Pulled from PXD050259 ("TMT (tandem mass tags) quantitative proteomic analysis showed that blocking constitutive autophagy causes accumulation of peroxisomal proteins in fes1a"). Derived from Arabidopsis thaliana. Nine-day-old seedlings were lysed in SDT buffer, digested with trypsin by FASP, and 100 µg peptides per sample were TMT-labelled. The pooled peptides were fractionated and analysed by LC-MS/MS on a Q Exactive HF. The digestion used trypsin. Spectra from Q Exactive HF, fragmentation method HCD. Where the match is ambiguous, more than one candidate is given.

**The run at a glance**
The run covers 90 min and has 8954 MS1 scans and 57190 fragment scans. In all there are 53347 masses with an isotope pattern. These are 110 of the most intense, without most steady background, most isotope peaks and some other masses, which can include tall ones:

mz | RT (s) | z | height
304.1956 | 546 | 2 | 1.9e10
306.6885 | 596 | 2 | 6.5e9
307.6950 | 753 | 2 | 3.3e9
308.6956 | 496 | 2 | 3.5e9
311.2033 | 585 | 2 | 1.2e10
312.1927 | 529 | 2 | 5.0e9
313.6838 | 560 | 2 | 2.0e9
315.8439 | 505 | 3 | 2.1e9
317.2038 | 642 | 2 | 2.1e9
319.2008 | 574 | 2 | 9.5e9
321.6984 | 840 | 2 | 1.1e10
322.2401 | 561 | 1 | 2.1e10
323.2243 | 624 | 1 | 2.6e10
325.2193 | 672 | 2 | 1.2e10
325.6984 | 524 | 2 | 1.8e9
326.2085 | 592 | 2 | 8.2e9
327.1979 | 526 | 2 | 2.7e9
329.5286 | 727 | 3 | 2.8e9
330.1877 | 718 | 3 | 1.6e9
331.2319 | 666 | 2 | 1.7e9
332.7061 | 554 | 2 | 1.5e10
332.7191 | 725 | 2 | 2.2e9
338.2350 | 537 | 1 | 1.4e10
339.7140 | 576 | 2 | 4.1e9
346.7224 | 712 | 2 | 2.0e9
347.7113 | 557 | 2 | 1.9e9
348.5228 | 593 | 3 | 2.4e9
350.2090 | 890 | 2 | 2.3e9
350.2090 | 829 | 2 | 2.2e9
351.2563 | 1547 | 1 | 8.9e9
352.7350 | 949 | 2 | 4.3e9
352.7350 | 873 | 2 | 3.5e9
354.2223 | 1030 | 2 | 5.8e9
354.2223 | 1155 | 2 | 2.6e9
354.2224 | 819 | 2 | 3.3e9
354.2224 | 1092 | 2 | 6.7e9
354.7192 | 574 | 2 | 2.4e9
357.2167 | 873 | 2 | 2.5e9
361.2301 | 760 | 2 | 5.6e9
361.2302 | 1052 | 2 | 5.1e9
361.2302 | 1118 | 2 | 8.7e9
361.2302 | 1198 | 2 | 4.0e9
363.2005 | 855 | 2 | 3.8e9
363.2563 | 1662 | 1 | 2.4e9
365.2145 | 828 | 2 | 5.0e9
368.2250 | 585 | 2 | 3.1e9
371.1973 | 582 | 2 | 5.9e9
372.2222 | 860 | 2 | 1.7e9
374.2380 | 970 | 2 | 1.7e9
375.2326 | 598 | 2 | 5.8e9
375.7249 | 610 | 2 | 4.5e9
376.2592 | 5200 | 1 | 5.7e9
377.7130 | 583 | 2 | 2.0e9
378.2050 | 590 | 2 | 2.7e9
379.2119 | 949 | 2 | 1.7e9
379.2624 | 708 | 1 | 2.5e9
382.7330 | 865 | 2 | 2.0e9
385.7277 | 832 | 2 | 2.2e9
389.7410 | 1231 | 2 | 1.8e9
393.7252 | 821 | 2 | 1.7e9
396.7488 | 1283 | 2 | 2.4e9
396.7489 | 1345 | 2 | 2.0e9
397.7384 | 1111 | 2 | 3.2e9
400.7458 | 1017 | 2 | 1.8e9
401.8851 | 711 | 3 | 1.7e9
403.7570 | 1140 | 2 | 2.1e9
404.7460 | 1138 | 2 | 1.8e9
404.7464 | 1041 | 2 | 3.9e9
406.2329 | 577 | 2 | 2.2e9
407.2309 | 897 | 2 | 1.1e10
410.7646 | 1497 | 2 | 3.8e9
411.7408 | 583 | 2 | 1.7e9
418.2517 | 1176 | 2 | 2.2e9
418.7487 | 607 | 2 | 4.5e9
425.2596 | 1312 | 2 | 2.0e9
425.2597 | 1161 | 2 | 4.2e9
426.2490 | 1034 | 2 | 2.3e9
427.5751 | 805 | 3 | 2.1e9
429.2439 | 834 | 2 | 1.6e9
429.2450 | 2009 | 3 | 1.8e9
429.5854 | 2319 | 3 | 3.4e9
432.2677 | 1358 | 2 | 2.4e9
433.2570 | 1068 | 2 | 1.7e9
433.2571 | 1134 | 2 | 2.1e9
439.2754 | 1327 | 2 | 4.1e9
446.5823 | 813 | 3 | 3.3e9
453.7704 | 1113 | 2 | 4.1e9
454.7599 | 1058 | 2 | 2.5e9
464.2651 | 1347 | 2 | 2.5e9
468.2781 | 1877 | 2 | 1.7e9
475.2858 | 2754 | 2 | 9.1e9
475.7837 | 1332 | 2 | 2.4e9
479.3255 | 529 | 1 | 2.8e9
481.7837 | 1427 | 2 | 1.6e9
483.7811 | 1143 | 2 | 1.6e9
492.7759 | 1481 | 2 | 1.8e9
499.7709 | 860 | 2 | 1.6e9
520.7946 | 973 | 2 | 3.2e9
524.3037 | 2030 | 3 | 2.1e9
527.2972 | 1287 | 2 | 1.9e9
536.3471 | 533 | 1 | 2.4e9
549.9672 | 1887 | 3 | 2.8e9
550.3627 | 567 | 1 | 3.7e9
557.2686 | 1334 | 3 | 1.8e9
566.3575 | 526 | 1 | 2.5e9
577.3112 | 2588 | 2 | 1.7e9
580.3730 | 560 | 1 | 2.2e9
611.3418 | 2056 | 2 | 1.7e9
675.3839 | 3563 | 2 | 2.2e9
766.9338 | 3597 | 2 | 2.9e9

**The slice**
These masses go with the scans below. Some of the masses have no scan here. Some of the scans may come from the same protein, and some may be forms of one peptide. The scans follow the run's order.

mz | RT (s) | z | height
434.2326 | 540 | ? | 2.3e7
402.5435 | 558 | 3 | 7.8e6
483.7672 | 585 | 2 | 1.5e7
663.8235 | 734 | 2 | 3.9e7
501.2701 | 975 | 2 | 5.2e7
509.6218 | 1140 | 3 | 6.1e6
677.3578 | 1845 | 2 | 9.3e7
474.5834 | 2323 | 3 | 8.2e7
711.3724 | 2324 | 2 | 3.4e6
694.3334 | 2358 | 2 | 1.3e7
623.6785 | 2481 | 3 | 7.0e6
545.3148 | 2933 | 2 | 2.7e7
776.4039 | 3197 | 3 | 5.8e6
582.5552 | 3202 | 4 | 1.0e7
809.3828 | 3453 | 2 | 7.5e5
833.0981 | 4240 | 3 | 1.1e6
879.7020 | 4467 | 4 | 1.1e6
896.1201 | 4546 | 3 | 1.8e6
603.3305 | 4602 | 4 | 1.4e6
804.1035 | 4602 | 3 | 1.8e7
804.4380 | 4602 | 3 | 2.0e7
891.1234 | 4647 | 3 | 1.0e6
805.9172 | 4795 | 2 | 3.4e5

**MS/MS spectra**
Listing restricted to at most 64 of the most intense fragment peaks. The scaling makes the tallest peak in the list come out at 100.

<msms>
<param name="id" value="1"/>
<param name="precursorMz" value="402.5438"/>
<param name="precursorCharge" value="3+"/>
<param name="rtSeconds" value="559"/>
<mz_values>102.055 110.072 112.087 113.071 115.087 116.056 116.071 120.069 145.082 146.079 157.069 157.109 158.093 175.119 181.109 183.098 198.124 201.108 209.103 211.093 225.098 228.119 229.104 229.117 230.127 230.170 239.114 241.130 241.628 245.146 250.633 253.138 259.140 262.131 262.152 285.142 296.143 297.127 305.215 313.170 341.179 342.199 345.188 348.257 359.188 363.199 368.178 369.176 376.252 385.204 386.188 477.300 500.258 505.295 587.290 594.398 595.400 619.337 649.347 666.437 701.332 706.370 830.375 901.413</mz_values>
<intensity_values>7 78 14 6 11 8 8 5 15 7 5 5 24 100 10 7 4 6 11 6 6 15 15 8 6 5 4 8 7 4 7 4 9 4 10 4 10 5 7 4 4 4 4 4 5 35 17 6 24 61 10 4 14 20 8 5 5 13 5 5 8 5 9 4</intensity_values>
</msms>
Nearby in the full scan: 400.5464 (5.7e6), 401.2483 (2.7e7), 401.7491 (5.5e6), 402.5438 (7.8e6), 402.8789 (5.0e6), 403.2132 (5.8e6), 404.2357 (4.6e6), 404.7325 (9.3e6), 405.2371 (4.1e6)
Sequence: (+304.21)-AENSHTSR
Confidence: 0.99
Source protein: Asparagine--tRNA ligase, cytoplasmic 1 (SYNC1, Q9SW96) (or a close relative)
Ion assignments: y(1) 175.119; H immonium 110.072; y(3) 363.199; b(1) 376.252; y(1)-NH3 158.093; b(2) 505.295; R-NH3 immonium 112.087; y(4) 500.258; b(3) 619.337; y(2) 262.152; y(7) 830.375; y(5) 587.290; y(6) 701.332; E immonium 102.055; intact tag 305.215; y(4)-H2O++ 241.628; y(4)++ 250.633; internal SH 225.098; y(1)-H2O 157.109; b(4) 706.370; a(1) 348.257; a(2) 477.300; internal HT 239.114; y(5)-H2O++ 285.142; y(3)-H2O 345.188

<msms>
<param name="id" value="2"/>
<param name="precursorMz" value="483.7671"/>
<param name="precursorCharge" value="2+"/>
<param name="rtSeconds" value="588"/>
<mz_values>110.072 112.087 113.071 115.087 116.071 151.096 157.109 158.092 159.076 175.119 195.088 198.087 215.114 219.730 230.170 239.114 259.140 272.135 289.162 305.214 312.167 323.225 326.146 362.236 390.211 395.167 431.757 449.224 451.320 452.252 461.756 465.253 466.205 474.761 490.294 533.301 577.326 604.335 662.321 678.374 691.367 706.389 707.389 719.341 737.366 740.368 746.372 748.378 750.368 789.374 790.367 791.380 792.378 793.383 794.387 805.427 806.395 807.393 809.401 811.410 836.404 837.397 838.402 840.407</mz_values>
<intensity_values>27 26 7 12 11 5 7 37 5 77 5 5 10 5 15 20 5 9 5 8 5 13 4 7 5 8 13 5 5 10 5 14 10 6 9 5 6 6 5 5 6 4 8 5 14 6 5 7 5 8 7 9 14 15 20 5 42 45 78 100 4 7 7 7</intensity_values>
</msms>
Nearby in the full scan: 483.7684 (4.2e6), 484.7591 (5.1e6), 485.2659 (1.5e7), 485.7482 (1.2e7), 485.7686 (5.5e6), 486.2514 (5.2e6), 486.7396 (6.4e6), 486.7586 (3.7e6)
Sequence: (+304.21)-GQSTGGR
Confidence: 0.98
Source protein: Putative H/ACA ribonucleoprotein complex subunit 1-like protein 1 (At3g03920, Q8VZT0)
Ion assignments: y(1) 175.119; y(1)-NH3 158.092; R-NH3 immonium 112.087; y(2)-NH3 215.114; b(2) 490.294; y(3)-NH3 272.135; intact tag 305.214; b(1) 362.236; y(1)-H2O 157.109; prec-H2O++ 474.761; b(3) 577.326; y(3) 289.162; y(4) 390.211; b(4) 678.374

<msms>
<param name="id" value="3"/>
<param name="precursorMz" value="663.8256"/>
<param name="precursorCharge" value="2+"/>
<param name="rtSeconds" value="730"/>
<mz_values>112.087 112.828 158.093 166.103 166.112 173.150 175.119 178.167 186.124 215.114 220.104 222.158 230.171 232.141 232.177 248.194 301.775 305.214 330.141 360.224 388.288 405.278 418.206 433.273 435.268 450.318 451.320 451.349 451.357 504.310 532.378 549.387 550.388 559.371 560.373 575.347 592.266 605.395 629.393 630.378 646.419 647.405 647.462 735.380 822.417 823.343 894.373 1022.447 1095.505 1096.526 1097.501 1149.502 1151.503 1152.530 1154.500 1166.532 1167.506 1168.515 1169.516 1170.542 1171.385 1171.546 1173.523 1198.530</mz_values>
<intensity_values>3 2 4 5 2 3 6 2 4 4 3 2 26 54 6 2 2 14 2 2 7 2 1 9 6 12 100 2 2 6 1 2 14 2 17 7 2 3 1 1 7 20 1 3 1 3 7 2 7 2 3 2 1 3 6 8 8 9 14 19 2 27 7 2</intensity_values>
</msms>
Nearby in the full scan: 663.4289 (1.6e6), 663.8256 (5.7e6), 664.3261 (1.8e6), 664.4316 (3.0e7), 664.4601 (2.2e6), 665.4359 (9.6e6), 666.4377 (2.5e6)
Sequence: (+304.21)-QAAC(+57.02)SSADGR
Confidence: 0.99
Source protein: Protein REDUCED CHLOROPLAST COVERAGE 1 (REC1, F4HS99)
Ion assignments: y(2) 232.141; intact tag 305.214; b(1) 433.273; y(9) 894.373; b(3) 575.347; b(8) 1095.505; y(1) 175.119; b(2) 504.310; y(1)-NH3 158.093; y(2)-NH3 215.114; R-NH3 immonium 112.087; b(9) 1152.530; b(4) 735.380; y(8) 823.343; a(1) 405.278; y(6) 592.266; y(3)-NH3 330.141; b(5) 822.417; y(4) 418.206

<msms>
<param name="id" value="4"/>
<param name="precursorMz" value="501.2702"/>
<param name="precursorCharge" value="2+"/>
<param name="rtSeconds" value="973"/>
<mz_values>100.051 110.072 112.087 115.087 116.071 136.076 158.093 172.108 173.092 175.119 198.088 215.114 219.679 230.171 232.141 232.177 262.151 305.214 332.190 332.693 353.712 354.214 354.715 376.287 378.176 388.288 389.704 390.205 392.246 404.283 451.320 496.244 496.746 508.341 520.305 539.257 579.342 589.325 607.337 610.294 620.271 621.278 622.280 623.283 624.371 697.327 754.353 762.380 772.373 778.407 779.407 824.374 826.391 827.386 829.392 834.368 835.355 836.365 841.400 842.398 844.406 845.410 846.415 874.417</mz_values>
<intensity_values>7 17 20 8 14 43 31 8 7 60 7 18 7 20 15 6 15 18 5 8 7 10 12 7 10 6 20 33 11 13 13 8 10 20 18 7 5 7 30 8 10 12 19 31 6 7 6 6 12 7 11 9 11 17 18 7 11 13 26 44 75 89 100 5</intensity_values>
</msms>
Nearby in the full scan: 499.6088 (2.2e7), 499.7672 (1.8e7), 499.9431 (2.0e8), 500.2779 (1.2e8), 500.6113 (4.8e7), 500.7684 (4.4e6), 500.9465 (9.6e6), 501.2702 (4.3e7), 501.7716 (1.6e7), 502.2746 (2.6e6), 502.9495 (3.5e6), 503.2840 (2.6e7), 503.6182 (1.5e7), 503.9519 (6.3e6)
Sequence: (+304.21)-SAGSYGR
Confidence: 0.99
Source protein: Protein REDUCED CHLOROPLAST COVERAGE 1 (REC1, F4HS99)
Ion assignments: y(1) 175.119; Y immonium 136.076; y(1)-NH3 158.093; b(4) 607.337; R-NH3 immonium 112.087; intact tag 305.214; y(2)-NH3 215.114; b(3) 520.305; y(2) 232.141; b(1) 392.246; y(3)-NH3 378.176; y(6) 610.294; y(5) 539.257; b(4)-H2O 589.325; a(4) 579.342

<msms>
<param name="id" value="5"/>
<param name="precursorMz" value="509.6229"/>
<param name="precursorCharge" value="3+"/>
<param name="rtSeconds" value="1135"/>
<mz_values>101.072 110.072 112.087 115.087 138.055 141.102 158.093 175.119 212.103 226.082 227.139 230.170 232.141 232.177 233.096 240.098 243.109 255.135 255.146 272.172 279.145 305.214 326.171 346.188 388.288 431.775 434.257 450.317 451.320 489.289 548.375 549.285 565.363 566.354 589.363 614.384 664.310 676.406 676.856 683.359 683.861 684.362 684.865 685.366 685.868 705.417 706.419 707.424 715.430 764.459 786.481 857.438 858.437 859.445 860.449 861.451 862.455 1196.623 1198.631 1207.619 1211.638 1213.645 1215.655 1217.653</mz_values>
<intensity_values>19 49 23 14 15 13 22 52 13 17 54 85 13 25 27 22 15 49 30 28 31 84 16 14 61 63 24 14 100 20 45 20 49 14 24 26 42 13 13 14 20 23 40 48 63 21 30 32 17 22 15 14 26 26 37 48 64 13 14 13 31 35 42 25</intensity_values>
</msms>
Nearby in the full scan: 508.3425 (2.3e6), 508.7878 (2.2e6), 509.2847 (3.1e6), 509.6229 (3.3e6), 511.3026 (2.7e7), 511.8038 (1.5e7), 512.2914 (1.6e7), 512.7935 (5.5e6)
Sequence: (+304.21)-EDDTGK(+304.21)PR isolated at M+1
Confidence: 0.98
Source protein: hypothetical protein (AT9943_LOCUS19289, A0A7G2FEZ6)
Ion assignments: intact tag 305.214; y(5)++ 431.775; y(1) 175.119; b(3) 664.310; y(2)-NH3 255.146; y(2) 272.172; b(1) 434.257; R-NH3 immonium 112.087; y(1)-NH3 158.093; b(2) 549.285; y(6)++ 489.289

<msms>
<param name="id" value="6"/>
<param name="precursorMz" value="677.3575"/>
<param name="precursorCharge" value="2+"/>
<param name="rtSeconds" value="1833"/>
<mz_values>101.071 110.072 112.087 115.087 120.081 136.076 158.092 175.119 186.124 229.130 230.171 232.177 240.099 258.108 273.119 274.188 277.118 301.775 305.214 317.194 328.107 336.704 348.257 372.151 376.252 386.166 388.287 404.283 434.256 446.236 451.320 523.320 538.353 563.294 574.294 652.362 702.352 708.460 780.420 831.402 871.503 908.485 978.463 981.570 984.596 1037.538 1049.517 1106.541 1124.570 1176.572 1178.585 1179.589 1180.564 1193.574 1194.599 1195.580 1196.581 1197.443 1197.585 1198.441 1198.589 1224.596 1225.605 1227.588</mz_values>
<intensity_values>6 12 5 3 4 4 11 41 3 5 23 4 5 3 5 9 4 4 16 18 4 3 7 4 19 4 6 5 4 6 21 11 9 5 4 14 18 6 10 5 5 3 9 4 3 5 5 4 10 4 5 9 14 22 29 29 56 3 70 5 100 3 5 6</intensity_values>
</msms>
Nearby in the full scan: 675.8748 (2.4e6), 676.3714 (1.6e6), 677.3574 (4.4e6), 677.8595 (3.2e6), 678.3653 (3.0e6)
Sequence: (+304.21)-AFEQQEAAR
Confidence: 0.99
Source protein: Protein REDUCED CHLOROPLAST COVERAGE 1 (REC1, F4HS99)
Ion assignments: y(1) 175.119; b(1) 376.252; y(3) 317.194; y(6) 702.352; intact tag 305.214; b(3) 652.362; y(1)-NH3 158.092; b(2) 523.320; b(4) 780.420; y(8) 978.463; b(8) 1179.589; a(1) 348.257; Q immonium 101.071; y(4) 446.236; R-NH3 immonium 112.087; y(2)-NH3 229.130; y(7) 831.402; y(5) 574.294; internal EQQ 386.166; F immonium 120.081; b(5) 908.485

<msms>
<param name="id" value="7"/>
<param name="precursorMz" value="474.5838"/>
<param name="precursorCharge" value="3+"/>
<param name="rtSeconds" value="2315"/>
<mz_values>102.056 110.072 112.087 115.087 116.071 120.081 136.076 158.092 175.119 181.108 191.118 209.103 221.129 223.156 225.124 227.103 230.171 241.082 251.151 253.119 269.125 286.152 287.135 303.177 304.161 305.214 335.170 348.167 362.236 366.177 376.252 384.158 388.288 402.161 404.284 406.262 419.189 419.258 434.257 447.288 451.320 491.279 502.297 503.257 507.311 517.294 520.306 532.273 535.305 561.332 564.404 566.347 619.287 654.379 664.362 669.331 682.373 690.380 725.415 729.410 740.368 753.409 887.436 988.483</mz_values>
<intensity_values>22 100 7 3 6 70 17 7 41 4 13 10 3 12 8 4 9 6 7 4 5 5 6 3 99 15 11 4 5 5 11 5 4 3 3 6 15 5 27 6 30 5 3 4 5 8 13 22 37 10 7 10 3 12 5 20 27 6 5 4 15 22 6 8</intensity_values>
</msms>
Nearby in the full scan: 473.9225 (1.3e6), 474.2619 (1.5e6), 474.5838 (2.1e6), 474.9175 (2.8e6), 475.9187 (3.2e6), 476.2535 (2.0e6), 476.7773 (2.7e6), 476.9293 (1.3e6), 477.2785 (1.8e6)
Sequence: (+304.21)-ETFAHIDER
Confidence: 0.99
Source protein: Asparagine--tRNA ligase, cytoplasmic 1 (SYNC1, Q9SW96)
Ion assignments: H immonium 110.072; y(2) 304.161; F immonium 120.081; y(1) 175.119; b(2) 535.305; b(1) 434.257; b(3) 682.373; y(4) 532.273; E immonium 102.056; b(4) 753.409; y(5) 669.331; y(3) 419.189; y(6) 740.368; intact tag 305.214; internal HI-CO 223.156; a(3) 654.379; y(5)++ 335.170; internal AH 209.103; b(2)-H2O 517.294; y(8) 988.483; y(1)-NH3 158.092; internal HI 251.151; R-NH3 immonium 112.087; y(7) 887.436; y(2)-NH3 287.135; a(1) 406.262; a(4) 725.415; a(2) 507.311; y(2)-H2O 286.152; b(3)-H2O 664.362; internal HID 366.177; internal AH-CO 181.108; y(3)-NH3 402.161

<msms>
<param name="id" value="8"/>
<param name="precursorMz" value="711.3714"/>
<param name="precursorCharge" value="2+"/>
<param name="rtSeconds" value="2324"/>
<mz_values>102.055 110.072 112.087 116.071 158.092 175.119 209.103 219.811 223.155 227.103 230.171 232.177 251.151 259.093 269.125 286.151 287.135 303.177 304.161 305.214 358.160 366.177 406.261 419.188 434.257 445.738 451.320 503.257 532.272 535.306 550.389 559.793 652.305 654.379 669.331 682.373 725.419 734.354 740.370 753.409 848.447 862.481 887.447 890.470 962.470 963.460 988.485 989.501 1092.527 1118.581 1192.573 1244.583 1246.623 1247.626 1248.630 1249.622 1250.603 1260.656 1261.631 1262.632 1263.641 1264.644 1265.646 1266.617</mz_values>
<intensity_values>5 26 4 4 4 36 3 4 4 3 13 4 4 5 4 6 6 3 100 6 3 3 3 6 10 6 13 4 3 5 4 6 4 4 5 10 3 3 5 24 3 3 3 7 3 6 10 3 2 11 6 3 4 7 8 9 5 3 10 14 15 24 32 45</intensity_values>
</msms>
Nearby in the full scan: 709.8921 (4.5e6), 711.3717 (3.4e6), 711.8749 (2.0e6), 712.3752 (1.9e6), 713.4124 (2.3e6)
The same neutral mass as scan 7, in a different charge state and at about the same time. Recurring here: that scan's b(4), y(1), y(2), y(3), y(4), y(5), y(6) and y(8).
Sequence: (+304.21)-ETFAHIDER
Confidence: 0.99
Source protein: Asparagine--tRNA ligase, cytoplasmic 1 (SYNC1, Q9SW96)
Ion assignments: y(2) 304.161; y(1) 175.119; H immonium 110.072; b(4) 753.409; b(7) 1118.581; b(1) 434.257; b(3) 682.373; y(8) 988.485; b(8) 13C2 1249.622; b(8) 13C 1248.630; b(5) 890.470; b(8) 1247.626; b(5)++ 445.738; y(3) 419.188; y(2)-H2O 286.151; y(2)-NH3 287.135; intact tag 305.214; b(7)++ 559.793; b(2) 535.306; y(6) 740.370; y(5) 669.331; E immonium 102.055; R-NH3 immonium 112.087; y(1)-NH3 158.092; y(5)-NH3 652.305; a(3) 654.379; internal HI-CO 223.155; internal HI 251.151; internal HID 366.177; a(1) 406.261; a(4) 725.419; internal AH 209.103; y(4) 532.272; internal IDE 358.160

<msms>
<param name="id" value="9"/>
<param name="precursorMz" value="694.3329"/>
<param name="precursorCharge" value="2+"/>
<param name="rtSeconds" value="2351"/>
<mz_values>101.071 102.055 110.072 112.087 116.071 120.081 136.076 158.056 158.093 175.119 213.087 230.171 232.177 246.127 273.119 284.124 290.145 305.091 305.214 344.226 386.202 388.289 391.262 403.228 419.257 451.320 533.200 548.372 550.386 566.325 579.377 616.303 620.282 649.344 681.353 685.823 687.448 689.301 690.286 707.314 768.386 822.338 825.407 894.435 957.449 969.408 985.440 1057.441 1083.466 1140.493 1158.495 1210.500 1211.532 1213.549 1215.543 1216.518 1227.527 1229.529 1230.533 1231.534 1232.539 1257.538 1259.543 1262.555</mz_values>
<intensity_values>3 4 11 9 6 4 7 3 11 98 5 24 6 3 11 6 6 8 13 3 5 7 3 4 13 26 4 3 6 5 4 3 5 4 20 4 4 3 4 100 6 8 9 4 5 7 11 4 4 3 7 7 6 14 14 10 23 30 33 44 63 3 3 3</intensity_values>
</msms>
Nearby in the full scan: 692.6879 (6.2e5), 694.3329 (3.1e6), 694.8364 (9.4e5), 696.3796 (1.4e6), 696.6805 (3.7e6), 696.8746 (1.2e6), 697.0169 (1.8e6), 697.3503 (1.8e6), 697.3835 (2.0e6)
Sequence: (+304.21)-NFDSGC(+57.02)IDR
Confidence: 0.99
Source protein: Asparagine--tRNA ligase, cytoplasmic 1 (SYNC1, Q9SW96)
Ion assignments: y(6) 707.314; y(1) 175.119; b(3) 681.353; b(8) 1213.549; intact tag 305.214; b(1) 419.257; b(6) 985.440; y(1)-NH3 158.093; y(2)-NH3 273.119; b(5) 825.407; R-NH3 immonium 112.087; internal SGC(+57.02) 305.091; y(7) 822.338; y(8) 969.408; y(2) 290.145; b(4) 768.386; y(5) 620.282; b(2) 566.325; y(3)-NH3 386.202; y(6)-NH3 690.286; y(3) 403.228; prec-NH3++ 685.823; F immonium 120.081; y(6)-H2O 689.301; a(1) 391.262

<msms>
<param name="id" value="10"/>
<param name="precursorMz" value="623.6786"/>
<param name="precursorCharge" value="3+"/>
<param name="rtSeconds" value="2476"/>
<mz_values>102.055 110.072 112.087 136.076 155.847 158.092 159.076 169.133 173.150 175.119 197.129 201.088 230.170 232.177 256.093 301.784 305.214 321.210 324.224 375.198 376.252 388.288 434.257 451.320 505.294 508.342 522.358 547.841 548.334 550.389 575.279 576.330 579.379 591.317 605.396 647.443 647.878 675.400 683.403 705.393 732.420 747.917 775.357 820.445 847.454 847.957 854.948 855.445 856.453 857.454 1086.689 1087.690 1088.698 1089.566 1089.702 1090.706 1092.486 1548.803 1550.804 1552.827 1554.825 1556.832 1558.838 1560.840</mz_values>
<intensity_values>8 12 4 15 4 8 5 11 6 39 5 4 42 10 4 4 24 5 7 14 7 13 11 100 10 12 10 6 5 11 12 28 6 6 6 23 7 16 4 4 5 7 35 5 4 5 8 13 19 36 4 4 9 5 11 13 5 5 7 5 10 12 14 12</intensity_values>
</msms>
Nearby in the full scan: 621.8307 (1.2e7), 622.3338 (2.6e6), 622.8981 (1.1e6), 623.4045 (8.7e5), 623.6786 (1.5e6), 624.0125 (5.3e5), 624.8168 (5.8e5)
Sequence: (+304.21)-EIK(+304.21)DAEAEAER
Confidence: 0.99
Source protein: hypothetical protein (AT9943_LOCUS19289, A0A7G2FEZ6)
Ion assignments: y(1) 175.119; y(7) 775.357; intact tag 305.214; y(3) 375.198; y(5) 575.279; b(1) 434.257; E immonium 102.055; y(1)-NH3 158.092; b(8)++ 747.917; b(6)++ 647.878; b(4)++ 547.841; b(10)++ 847.957; b(7)++ 683.403; R-NH3 immonium 112.087

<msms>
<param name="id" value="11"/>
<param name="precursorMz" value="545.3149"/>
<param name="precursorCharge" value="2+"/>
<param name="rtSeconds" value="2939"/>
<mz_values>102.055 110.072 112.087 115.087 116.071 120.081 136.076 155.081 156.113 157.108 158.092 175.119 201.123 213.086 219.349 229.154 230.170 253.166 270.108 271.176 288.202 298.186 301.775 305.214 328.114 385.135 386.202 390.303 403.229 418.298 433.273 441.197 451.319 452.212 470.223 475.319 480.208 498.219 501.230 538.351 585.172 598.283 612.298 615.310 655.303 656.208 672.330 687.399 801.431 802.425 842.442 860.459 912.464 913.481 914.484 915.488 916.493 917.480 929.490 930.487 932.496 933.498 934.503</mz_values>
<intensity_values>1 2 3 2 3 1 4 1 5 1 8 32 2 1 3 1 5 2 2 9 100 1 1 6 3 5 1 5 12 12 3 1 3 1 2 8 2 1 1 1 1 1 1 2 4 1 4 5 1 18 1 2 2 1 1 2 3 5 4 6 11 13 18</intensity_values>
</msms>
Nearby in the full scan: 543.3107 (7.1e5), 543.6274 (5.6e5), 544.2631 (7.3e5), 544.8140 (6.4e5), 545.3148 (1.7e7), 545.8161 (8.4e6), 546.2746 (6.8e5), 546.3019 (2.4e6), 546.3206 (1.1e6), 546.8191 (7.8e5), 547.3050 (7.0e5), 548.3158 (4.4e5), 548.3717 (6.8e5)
Sequence: (+304.21)-LGPDDLR
Confidence: 0.55
Source protein: Protein REDUCED CHLOROPLAST COVERAGE 1 (REC1, F4HS99), if the peptide is right
Ion assignments: y(2) 288.202; y(1) 175.119; b(5) 802.425; y(3) 403.229; b(1) 418.298; y(2)-NH3 271.176; y(1)-NH3 158.092; b(2) 475.319; intact tag 305.214; b(4) 687.399; a(1) 390.303; internal GPDD 385.135; y(6) 672.330; y(6)-NH3 655.303; R-NH3 immonium 112.087; internal PDD 328.114; internal GPD 270.108; y(5) 615.310; y(3)-NH3 386.202; internal PD 213.086; y(5)-NH3 598.283; internal GP 155.081; internal PDDL 441.197; y(4)-NH3 501.230; y(1)-H2O 157.108

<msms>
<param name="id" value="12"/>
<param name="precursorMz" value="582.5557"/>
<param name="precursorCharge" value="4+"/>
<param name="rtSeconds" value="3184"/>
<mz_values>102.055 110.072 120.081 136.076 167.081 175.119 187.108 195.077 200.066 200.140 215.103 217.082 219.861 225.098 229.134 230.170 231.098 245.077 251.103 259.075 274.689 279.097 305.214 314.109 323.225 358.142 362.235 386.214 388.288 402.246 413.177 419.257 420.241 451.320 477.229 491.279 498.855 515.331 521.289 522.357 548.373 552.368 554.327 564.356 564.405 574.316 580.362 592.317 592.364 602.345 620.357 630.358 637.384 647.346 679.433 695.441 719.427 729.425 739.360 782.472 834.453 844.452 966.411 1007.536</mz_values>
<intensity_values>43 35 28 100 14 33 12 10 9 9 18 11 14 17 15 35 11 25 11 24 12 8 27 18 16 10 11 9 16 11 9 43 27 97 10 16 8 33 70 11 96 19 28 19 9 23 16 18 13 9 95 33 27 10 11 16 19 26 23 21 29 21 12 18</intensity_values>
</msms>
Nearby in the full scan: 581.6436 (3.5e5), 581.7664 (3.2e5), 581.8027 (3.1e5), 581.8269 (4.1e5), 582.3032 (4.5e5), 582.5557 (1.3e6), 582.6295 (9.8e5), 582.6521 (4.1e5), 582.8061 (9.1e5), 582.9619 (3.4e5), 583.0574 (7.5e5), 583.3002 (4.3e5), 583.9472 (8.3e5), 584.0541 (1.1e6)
Sequence: (+304.21)-DTVVDEAGETSHSFPK(+304.21)
Confidence: 0.99
Source protein: Protein REDUCED CHLOROPLAST COVERAGE 1 (REC1, F4HS99)
Ion assignments: y(1) 451.320; y(2) 548.373; b(3) 620.357; b(2) 521.289; E immonium 102.055; H immonium 110.072; b(5) 834.453; F immonium 120.081; intact tag 305.214; b(1) 420.241; y(4) 782.472; b(4) 719.427; y(3) 695.441; a(3) 592.364; y(2)++ 274.689; y(9)++ 647.346; internal TSHS 413.177; b(3)-H2O 602.345

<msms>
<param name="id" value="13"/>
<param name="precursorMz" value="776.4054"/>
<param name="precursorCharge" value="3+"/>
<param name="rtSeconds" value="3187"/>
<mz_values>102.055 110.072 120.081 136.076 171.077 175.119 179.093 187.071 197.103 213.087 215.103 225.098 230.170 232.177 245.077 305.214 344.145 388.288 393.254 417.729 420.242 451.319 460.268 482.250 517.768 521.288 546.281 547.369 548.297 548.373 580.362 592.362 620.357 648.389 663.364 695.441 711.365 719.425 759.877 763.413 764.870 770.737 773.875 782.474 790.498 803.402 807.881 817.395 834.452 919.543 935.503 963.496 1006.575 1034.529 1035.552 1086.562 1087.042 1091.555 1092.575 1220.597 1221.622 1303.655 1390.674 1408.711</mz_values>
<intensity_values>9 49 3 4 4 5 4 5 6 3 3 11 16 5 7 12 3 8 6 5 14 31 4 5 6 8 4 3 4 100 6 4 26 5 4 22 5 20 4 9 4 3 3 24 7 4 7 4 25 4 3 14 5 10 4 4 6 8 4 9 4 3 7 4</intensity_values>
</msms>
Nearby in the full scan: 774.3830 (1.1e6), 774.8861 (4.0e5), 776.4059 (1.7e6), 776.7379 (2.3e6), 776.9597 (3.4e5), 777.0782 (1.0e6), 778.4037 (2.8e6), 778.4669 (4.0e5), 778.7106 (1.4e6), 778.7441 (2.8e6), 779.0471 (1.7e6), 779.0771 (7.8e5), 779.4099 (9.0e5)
The same neutral mass as scan 12, in a different charge state and at about the same time. Shared peaks include scan 12's b(2), b(3), b(4), b(5), y(1), y(2), y(3) and y(4).
Sequence: (+304.21)-DTVVDEAGETSHSFPK(+304.21)
Confidence: 0.99
Source protein: Protein REDUCED CHLOROPLAST COVERAGE 1 (REC1, F4HS99)
Ion assignments: y(2) 548.373; H immonium 110.072; y(1) 451.319; b(3) 620.357; b(5) 834.452; y(4) 782.474; y(3) 695.441; b(4) 719.425; b(6) 963.496; b(1) 420.242; intact tag 305.214; internal SH 225.098; b(7) 1034.529; E immonium 102.055; b(9) 1220.597; b(8) 1091.555; b(2) 521.288; internal DE 245.077; b(11)-H2O 1390.674; b(13)-H2O++ 807.881; internal SH-CO 197.103; internal GE 187.071; y(5)++ 460.268; a(3) 592.362; a(6) 935.503; F immonium 120.081; internal VD 215.103; prec-NH3+++ 770.737; internal VDE 344.145

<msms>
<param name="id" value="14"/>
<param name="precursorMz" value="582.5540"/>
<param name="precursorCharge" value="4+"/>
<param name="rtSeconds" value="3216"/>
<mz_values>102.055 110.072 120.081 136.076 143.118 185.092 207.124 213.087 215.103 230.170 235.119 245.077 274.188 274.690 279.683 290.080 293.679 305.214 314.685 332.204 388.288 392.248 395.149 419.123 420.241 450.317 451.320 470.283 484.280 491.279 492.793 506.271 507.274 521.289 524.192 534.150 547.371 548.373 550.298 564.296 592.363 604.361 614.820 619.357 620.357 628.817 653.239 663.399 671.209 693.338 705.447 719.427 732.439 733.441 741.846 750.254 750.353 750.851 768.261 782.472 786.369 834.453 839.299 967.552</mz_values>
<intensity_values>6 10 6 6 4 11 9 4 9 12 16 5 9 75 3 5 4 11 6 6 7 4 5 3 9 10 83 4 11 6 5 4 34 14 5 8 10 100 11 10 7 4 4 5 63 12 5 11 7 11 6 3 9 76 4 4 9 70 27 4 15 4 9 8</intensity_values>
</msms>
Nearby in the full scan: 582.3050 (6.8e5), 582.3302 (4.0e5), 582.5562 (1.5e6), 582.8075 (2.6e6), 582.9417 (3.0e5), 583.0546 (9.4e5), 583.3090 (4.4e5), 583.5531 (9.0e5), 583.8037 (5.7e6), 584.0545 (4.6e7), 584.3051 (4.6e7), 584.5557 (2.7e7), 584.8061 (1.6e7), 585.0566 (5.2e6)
Same precursor as scan 12. Recurring here: scan 12's b(2), b(3), b(4), b(5), y(1), y(2), y(2)++ and y(4).
Sequence: (+304.21)-DTVVDEAGETSHSFPK(+304.21)
Confidence: 0.99
Source protein: Protein REDUCED CHLOROPLAST COVERAGE 1 (REC1, F4HS99)
Ion assignments: y(2) 548.373; y(1) 451.320; y(2)++ 274.690; b(3) 620.357; b(2) 521.289; intact tag 305.214; H immonium 110.072; internal VD 215.103; b(1) 420.241; a(3) 592.363; E immonium 102.055; F immonium 120.081; internal DE 245.077; b(5) 834.453; a(1) 392.248; y(4) 782.472; b(4) 719.427

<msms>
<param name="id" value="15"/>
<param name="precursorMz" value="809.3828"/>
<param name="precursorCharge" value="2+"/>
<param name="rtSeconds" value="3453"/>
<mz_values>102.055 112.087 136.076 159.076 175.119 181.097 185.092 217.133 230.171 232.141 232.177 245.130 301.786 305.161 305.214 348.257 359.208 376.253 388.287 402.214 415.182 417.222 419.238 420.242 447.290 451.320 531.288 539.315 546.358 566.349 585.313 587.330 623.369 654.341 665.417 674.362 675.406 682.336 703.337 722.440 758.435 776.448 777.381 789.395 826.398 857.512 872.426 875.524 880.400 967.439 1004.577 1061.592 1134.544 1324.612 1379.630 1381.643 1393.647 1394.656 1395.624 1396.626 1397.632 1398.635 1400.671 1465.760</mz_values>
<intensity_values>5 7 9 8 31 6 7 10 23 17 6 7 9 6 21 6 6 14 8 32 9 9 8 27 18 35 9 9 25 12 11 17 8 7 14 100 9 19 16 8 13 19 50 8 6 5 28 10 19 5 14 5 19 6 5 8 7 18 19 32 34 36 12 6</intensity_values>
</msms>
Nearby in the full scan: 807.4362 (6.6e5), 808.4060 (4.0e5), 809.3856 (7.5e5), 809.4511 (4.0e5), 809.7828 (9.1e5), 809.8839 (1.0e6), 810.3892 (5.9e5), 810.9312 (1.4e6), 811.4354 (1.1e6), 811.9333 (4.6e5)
Sequence: (+304.21)-DFDM(+15.99)DSPAPFR
Confidence: 0.99
Source protein: Protein REDUCED CHLOROPLAST COVERAGE 1 (REC1, F4HS99)
Ion assignments: y(6) 674.362; prec-CH4SO++ 777.381; y(3)-NH3 402.214; y(1) 175.119; y(8)-CH4SO 872.426; b(1) 420.242; intact tag 305.214; b(5)-CH4SO 880.400; b(3) 682.336; y(5) 587.330; a(2) 539.315; y(7) 789.395; y(3) 419.238; a(3) 654.341; R-NH3 immonium 112.087; y(2)-NH3 305.161; b(6)-CH4SO 967.439

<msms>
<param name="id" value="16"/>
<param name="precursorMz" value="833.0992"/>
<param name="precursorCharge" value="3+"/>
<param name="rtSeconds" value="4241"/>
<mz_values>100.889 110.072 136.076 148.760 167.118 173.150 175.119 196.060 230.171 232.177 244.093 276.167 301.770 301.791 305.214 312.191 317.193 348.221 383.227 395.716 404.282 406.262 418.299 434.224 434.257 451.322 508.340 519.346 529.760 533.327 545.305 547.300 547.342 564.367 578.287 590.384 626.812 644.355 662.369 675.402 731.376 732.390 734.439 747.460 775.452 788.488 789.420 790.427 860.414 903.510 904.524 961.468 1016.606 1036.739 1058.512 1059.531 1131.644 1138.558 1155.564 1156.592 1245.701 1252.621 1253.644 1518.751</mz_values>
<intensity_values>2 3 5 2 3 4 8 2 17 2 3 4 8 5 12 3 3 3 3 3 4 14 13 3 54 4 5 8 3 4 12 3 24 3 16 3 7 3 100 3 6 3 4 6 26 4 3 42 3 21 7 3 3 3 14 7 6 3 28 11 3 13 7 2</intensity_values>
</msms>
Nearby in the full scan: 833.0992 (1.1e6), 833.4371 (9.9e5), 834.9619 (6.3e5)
Sequence: (+304.21)-LEQDLIDNPPPTEADVEAAR
Confidence: 0.99
Source protein: Asparagine--tRNA ligase, cytoplasmic 1 (SYNC1, Q9SW96)
Ion assignments: b(4) 790.427; y(11) 1155.564; b(2) 547.342; b(5) 903.510; y(11)++ 578.287; y(10) 1058.512; y(12) 1252.621; b(1) 418.299; intact tag 305.214; y(5) 545.305; a(2) 519.346; y(1) 175.119; y(12)++ 626.812; y(7) 731.376; y(10)++ 529.760; y(9) 961.468; b(3) 675.402; b(6) 1016.606; y(8) 860.414; y(3) 317.193

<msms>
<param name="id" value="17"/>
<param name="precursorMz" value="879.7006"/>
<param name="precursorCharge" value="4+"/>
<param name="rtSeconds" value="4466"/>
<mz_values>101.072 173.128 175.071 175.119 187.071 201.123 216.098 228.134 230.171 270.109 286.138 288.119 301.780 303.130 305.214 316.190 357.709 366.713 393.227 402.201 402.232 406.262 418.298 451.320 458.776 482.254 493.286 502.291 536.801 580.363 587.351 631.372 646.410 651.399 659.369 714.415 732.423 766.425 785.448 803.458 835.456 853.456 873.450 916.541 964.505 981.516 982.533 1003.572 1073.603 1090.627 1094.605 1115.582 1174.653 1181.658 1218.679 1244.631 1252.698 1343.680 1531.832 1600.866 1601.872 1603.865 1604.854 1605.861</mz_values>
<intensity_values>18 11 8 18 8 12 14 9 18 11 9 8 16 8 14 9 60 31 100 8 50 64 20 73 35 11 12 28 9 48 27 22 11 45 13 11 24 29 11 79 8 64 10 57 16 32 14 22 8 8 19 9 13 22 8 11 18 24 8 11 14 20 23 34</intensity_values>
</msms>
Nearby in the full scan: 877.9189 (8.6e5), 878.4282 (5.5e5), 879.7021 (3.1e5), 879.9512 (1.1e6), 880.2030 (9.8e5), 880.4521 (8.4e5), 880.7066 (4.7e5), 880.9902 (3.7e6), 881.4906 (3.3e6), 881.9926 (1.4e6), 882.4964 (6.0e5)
Sequence: (+304.21)-TPQTALSSQVDAVSSEADTAASLQSDAEK(+304.21)
Confidence: 0.99
Source protein: Protein REDUCED CHLOROPLAST COVERAGE 1 (REC1, F4HS99)
Ion assignments: b(5) 803.458; y(1) 451.320; b(1) 406.262; y(5) 853.456; b(6) 916.541; y(2) 580.363; y(3) 651.399; y(6) 981.516; y(4) 766.425; b(4) 732.423; b(3) 631.372; b(7) 1003.572; y(7) 1094.605; Q immonium 101.072; internal SQ 216.098; intact tag 305.214; internal LS 201.123; internal LS-CO 173.128; b(5)-H2O 785.448; b(4)-H2O 714.415; y(6)-H2O++ 482.254; internal SEA-H2O 270.109; internal VDA 286.138; internal QV 228.134; internal DA 187.071; internal SEA 288.119; internal SSQ 303.130; internal SSQV 402.201; internal SS 175.071

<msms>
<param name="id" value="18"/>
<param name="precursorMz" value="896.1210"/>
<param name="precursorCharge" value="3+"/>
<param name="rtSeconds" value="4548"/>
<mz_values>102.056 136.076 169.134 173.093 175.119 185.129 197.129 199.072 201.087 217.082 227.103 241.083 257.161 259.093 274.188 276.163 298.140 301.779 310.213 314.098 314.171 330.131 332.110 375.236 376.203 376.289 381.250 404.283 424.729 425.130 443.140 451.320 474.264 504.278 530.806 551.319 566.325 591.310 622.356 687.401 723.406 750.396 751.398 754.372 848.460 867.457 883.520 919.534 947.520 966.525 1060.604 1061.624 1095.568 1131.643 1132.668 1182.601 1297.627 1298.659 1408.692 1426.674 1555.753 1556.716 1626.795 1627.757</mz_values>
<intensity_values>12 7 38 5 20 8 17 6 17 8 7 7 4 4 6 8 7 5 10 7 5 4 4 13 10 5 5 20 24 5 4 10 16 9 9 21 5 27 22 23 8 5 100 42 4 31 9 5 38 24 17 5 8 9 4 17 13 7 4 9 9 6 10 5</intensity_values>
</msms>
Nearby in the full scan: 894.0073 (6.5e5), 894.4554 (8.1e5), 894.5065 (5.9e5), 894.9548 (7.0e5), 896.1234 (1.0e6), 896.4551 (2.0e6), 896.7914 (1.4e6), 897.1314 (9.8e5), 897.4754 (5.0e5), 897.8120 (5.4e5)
Sequence: (+304.21)-VM(+15.99)AEPVLAEEDSEVLYSETVR
Confidence: 0.99
Source protein: Protein REDUCED CHLOROPLAST COVERAGE 1 (REC1, F4HS99)
Ion assignments: b(4) 751.398; y(6) 754.372; b(6) 947.520; internal PV-CO 169.134; y(7) 867.457; y(5) 591.310; y(8) 966.525; b(4)-CH4SO 687.401; b(3) 622.356; b(2) 551.319; y(1) 175.119; b(1) 404.283; internal PV 197.129; b(7) 1060.604; y(10) 1182.601; internal AE 201.087; y(11) 1297.627; y(3) 375.236; E immonium 102.056; internal PVL 310.213; y(12) 1426.674; y(4) 504.278; b(6)-CH4SO 883.520; b(8) 1131.643; internal LA 185.129; internal SE 217.082; y(9) 1095.568; a(4) 723.406; internal EP 227.103; internal EE-H2O 241.083; internal EDS-H2O 314.098; internal AEP 298.140; Y immonium 136.076; y(2) 274.188; internal SE-H2O 199.072; internal LAE 314.171; internal PVLA 381.250; a(1) 376.289; internal AE-CO 173.093; internal EDS 332.110; internal AEE 330.131; internal EE 259.093; y(2)-NH3 257.161

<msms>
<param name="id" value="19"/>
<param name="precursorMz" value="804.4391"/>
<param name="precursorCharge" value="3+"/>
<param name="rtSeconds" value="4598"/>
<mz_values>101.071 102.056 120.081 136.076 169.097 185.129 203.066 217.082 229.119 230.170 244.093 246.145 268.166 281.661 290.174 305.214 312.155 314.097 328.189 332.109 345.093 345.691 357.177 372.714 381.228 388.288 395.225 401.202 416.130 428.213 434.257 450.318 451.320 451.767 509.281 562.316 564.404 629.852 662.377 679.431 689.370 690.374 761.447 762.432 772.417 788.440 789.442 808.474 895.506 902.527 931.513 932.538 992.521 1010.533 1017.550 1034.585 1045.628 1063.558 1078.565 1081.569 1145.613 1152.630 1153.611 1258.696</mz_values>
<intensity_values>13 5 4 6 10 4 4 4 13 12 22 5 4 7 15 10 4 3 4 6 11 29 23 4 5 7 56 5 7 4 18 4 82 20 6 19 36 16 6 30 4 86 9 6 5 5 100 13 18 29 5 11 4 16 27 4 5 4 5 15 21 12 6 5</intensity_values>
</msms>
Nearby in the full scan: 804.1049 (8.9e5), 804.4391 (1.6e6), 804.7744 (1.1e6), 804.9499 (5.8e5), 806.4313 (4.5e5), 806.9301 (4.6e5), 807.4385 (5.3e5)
Sequence: (+304.21)-EQQVIDQLAADSEDLK(+304.21) isolated at M+1
Confidence: 0.99
Source protein: Protein REDUCED CHLOROPLAST COVERAGE 1 (REC1, F4HS99)
Ion assignments: b(4) 789.442; b(3) 690.374; y(1) 451.320; y(2) 564.404; y(3) 679.431; b(5) 902.527; b(6) 1017.550; internal IDQ 357.177; internal DQ 244.093; b(7) 1145.613; b(2) 562.316; b(1) 434.257; y(5) 895.506; y(6) 1010.533; y(7) 1081.569; y(4) 808.474; Q immonium 101.071; internal ID 229.119; intact tag 305.214; a(4) 761.447; internal DSE 332.109; a(3) 662.377; E immonium 102.056; b(8) 1258.696; b(4)-NH3 772.417; y(7)-H2O 1063.558; internal LA 185.129; y(6)-H2O 992.521; internal VID 328.189; internal SE 217.082; internal DS 203.066; internal DQLA 428.213; internal DSE-H2O 314.097

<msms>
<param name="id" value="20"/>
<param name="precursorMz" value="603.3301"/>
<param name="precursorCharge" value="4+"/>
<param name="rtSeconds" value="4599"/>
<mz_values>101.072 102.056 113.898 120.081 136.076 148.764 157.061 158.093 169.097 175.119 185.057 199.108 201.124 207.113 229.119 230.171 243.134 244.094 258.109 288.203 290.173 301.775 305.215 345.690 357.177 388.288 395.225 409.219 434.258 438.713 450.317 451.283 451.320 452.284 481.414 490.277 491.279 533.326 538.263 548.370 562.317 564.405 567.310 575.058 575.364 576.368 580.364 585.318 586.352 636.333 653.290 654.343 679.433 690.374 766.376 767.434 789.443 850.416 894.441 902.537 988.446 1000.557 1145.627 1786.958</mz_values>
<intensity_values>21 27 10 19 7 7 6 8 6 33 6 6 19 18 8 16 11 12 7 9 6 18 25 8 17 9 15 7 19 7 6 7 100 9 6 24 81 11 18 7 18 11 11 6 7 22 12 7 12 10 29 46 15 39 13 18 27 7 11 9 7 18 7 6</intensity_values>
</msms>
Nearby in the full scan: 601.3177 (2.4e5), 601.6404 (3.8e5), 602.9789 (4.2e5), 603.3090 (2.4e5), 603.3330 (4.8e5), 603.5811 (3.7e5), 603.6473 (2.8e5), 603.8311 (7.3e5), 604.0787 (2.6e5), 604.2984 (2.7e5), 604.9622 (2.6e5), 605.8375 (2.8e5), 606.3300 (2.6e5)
Sequence: (+304.21)-EQQVIDQLAADSEDLK(+304.21)
Confidence: 0.99
Source protein: Protein REDUCED CHLOROPLAST COVERAGE 1 (REC1, F4HS99)
Ion assignments: y(1) 451.320; b(3) 690.374; E immonium 102.056; b(4) 789.443; intact tag 305.215; Q immonium 101.072; b(1) 434.258; b(2) 562.317; internal IDQ 357.177; y(3) 679.433; y(2) 564.405; b(5) 902.537; internal AAD 258.109

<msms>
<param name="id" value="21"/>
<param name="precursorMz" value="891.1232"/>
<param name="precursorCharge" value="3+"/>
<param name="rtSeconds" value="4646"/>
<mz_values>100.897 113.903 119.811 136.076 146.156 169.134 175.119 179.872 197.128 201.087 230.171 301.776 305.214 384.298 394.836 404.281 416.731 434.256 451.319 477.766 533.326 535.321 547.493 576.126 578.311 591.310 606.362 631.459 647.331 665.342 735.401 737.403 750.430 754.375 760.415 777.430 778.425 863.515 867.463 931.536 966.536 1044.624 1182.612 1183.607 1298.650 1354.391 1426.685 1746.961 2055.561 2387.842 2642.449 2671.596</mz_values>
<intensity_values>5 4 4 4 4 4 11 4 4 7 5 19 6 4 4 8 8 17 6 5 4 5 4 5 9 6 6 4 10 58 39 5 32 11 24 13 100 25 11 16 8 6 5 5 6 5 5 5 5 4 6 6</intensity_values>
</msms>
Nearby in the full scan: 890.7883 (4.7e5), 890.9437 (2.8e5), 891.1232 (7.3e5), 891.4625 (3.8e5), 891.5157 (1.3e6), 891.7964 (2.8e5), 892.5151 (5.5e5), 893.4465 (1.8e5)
Sequence: (+304.21)-VMAEPVLAEEDSEVLYSETVR isolated at M+1
Confidence: 0.99
Source protein: Protein REDUCED CHLOROPLAST COVERAGE 1 (REC1, F4HS99)
Ion assignments: b(4) 735.401; b(6) 931.536; y(6) 754.375; y(1) 175.119; y(7) 867.463; b(1) 404.281; y(8) 966.536; b(3) 606.362; b(7) 1044.624; y(5) 591.310; intact tag 305.214; y(10) 13C 1183.607; b(2) 535.321; y(12) 1426.685; y(10) 1182.612; Y immonium 136.076

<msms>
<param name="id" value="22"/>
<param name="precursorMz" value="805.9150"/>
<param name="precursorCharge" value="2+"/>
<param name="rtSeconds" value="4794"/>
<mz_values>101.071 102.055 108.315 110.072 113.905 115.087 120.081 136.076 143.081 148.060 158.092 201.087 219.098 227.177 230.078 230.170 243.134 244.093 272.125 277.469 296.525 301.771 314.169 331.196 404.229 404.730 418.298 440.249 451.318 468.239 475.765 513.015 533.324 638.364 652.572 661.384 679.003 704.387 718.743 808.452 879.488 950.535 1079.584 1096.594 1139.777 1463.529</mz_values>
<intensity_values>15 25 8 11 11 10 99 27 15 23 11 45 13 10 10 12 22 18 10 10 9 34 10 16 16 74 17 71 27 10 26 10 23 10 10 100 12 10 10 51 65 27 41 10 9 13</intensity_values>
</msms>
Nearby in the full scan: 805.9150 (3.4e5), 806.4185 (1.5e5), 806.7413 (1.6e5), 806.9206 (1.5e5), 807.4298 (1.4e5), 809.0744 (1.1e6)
Sequence: (+304.21)-LDQFAAELEAAE
Confidence: 0.99
Source protein: hypothetical protein (AT9943_LOCUS19289, A0A7G2FEZ6)
Ion assignments: b(3) 661.384; F immonium 120.081; b(5) 879.488; b(4) 808.452; y(2)-H2O 201.087; b(6) 950.535; E immonium 102.055; y(1) 148.060; b(2) 533.324; internal EL 243.134; internal DQ 244.093; b(1) 418.298; Q immonium 101.071; internal AA 143.081; y(2) 219.098; internal AEL 314.169; internal AA-CO 115.087; y(3)-H2O 272.125

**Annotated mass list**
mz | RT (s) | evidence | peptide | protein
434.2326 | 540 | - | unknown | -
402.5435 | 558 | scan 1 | (+304.21)-AENSHTSR | SYNC1 (or a close relative)
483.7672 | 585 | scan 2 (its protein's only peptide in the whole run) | (+304.21)-GQSTGGR | At3g03920 (rests on one peptide)
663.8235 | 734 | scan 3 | (+304.21)-QAAC(+57.02)SSADGR | REC1
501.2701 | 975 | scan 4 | (+304.21)-SAGSYGR | REC1
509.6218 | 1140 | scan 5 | (+304.21)-EDDTGK(+304.21)PR isolated at M+1 | hypothetical protein (A0A7G2FEZ6)
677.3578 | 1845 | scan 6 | (+304.21)-AFEQQEAAR | REC1
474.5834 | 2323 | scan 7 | (+304.21)-ETFAHIDER | SYNC1
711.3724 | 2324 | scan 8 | (+304.21)-ETFAHIDER | SYNC1
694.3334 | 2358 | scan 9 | (+304.21)-NFDSGC(+57.02)IDR | SYNC1
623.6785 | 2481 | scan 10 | (+304.21)-EIK(+304.21)DAEAEAER | hypothetical protein (A0A7G2FEZ6)
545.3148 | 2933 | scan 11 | (+304.21)-LGPDDLR (uncertain) | REC1, if the peptide is right
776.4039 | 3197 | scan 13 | (+304.21)-DTVVDEAGETSHSFPK(+304.21) | REC1
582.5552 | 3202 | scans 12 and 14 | (+304.21)-DTVVDEAGETSHSFPK(+304.21) | REC1
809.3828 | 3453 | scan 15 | (+304.21)-DFDM(+15.99)DSPAPFR | REC1
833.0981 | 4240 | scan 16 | (+304.21)-LEQDLIDNPPPTEADVEAAR | SYNC1
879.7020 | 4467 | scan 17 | (+304.21)-TPQTALSSQVDAVSSEADTAASLQSDAEK(+304.21) | REC1
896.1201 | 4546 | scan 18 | (+304.21)-VM(+15.99)AEPVLAEEDSEVLYSETVR | REC1
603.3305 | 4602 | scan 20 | (+304.21)-EQQVIDQLAADSEDLK(+304.21) | REC1
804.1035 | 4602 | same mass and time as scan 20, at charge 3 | (+304.21)-EQQVIDQLAADSEDLK(+304.21) | REC1
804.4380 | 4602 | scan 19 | (+304.21)-EQQVIDQLAADSEDLK(+304.21) isolated at M+1 | REC1
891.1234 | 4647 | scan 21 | (+304.21)-VMAEPVLAEEDSEVLYSETVR isolated at M+1 | REC1
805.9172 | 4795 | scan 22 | (+304.21)-LDQFAAELEAAE | hypothetical protein (A0A7G2FEZ6)

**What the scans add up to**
- Scans 1, 7, 8, 9 and 16: 4 peptides of Asparagine--tRNA ligase, cytoplasmic 1 (SYNC1, Q9SW96). These scans cover residues 222-241, 276-284, 338-345 and 394-402 of its 572 residues. 1 of the peptides could also come from a close relative.
- Scans 3, 4, 6, 12, 13, 14, 15, 17, 18, 19, 20 and 21: 8 peptides of Protein REDUCED CHLOROPLAST COVERAGE 1 (REC1, F4HS99). These scans cover residues 158-173, 373-393, 609-637, 841-851, 872-881, 1103-1111, 1257-1263 and 1527-1542 of its 1797 residues. Scan 11 may belong here too.
- Scans 5, 10 and 22: 3 peptides of hypothetical protein (AT9943_LOCUS19289, A0A7G2FEZ6). These scans cover residues 125-135, 304-311 and 508-519 of its 1553 residues.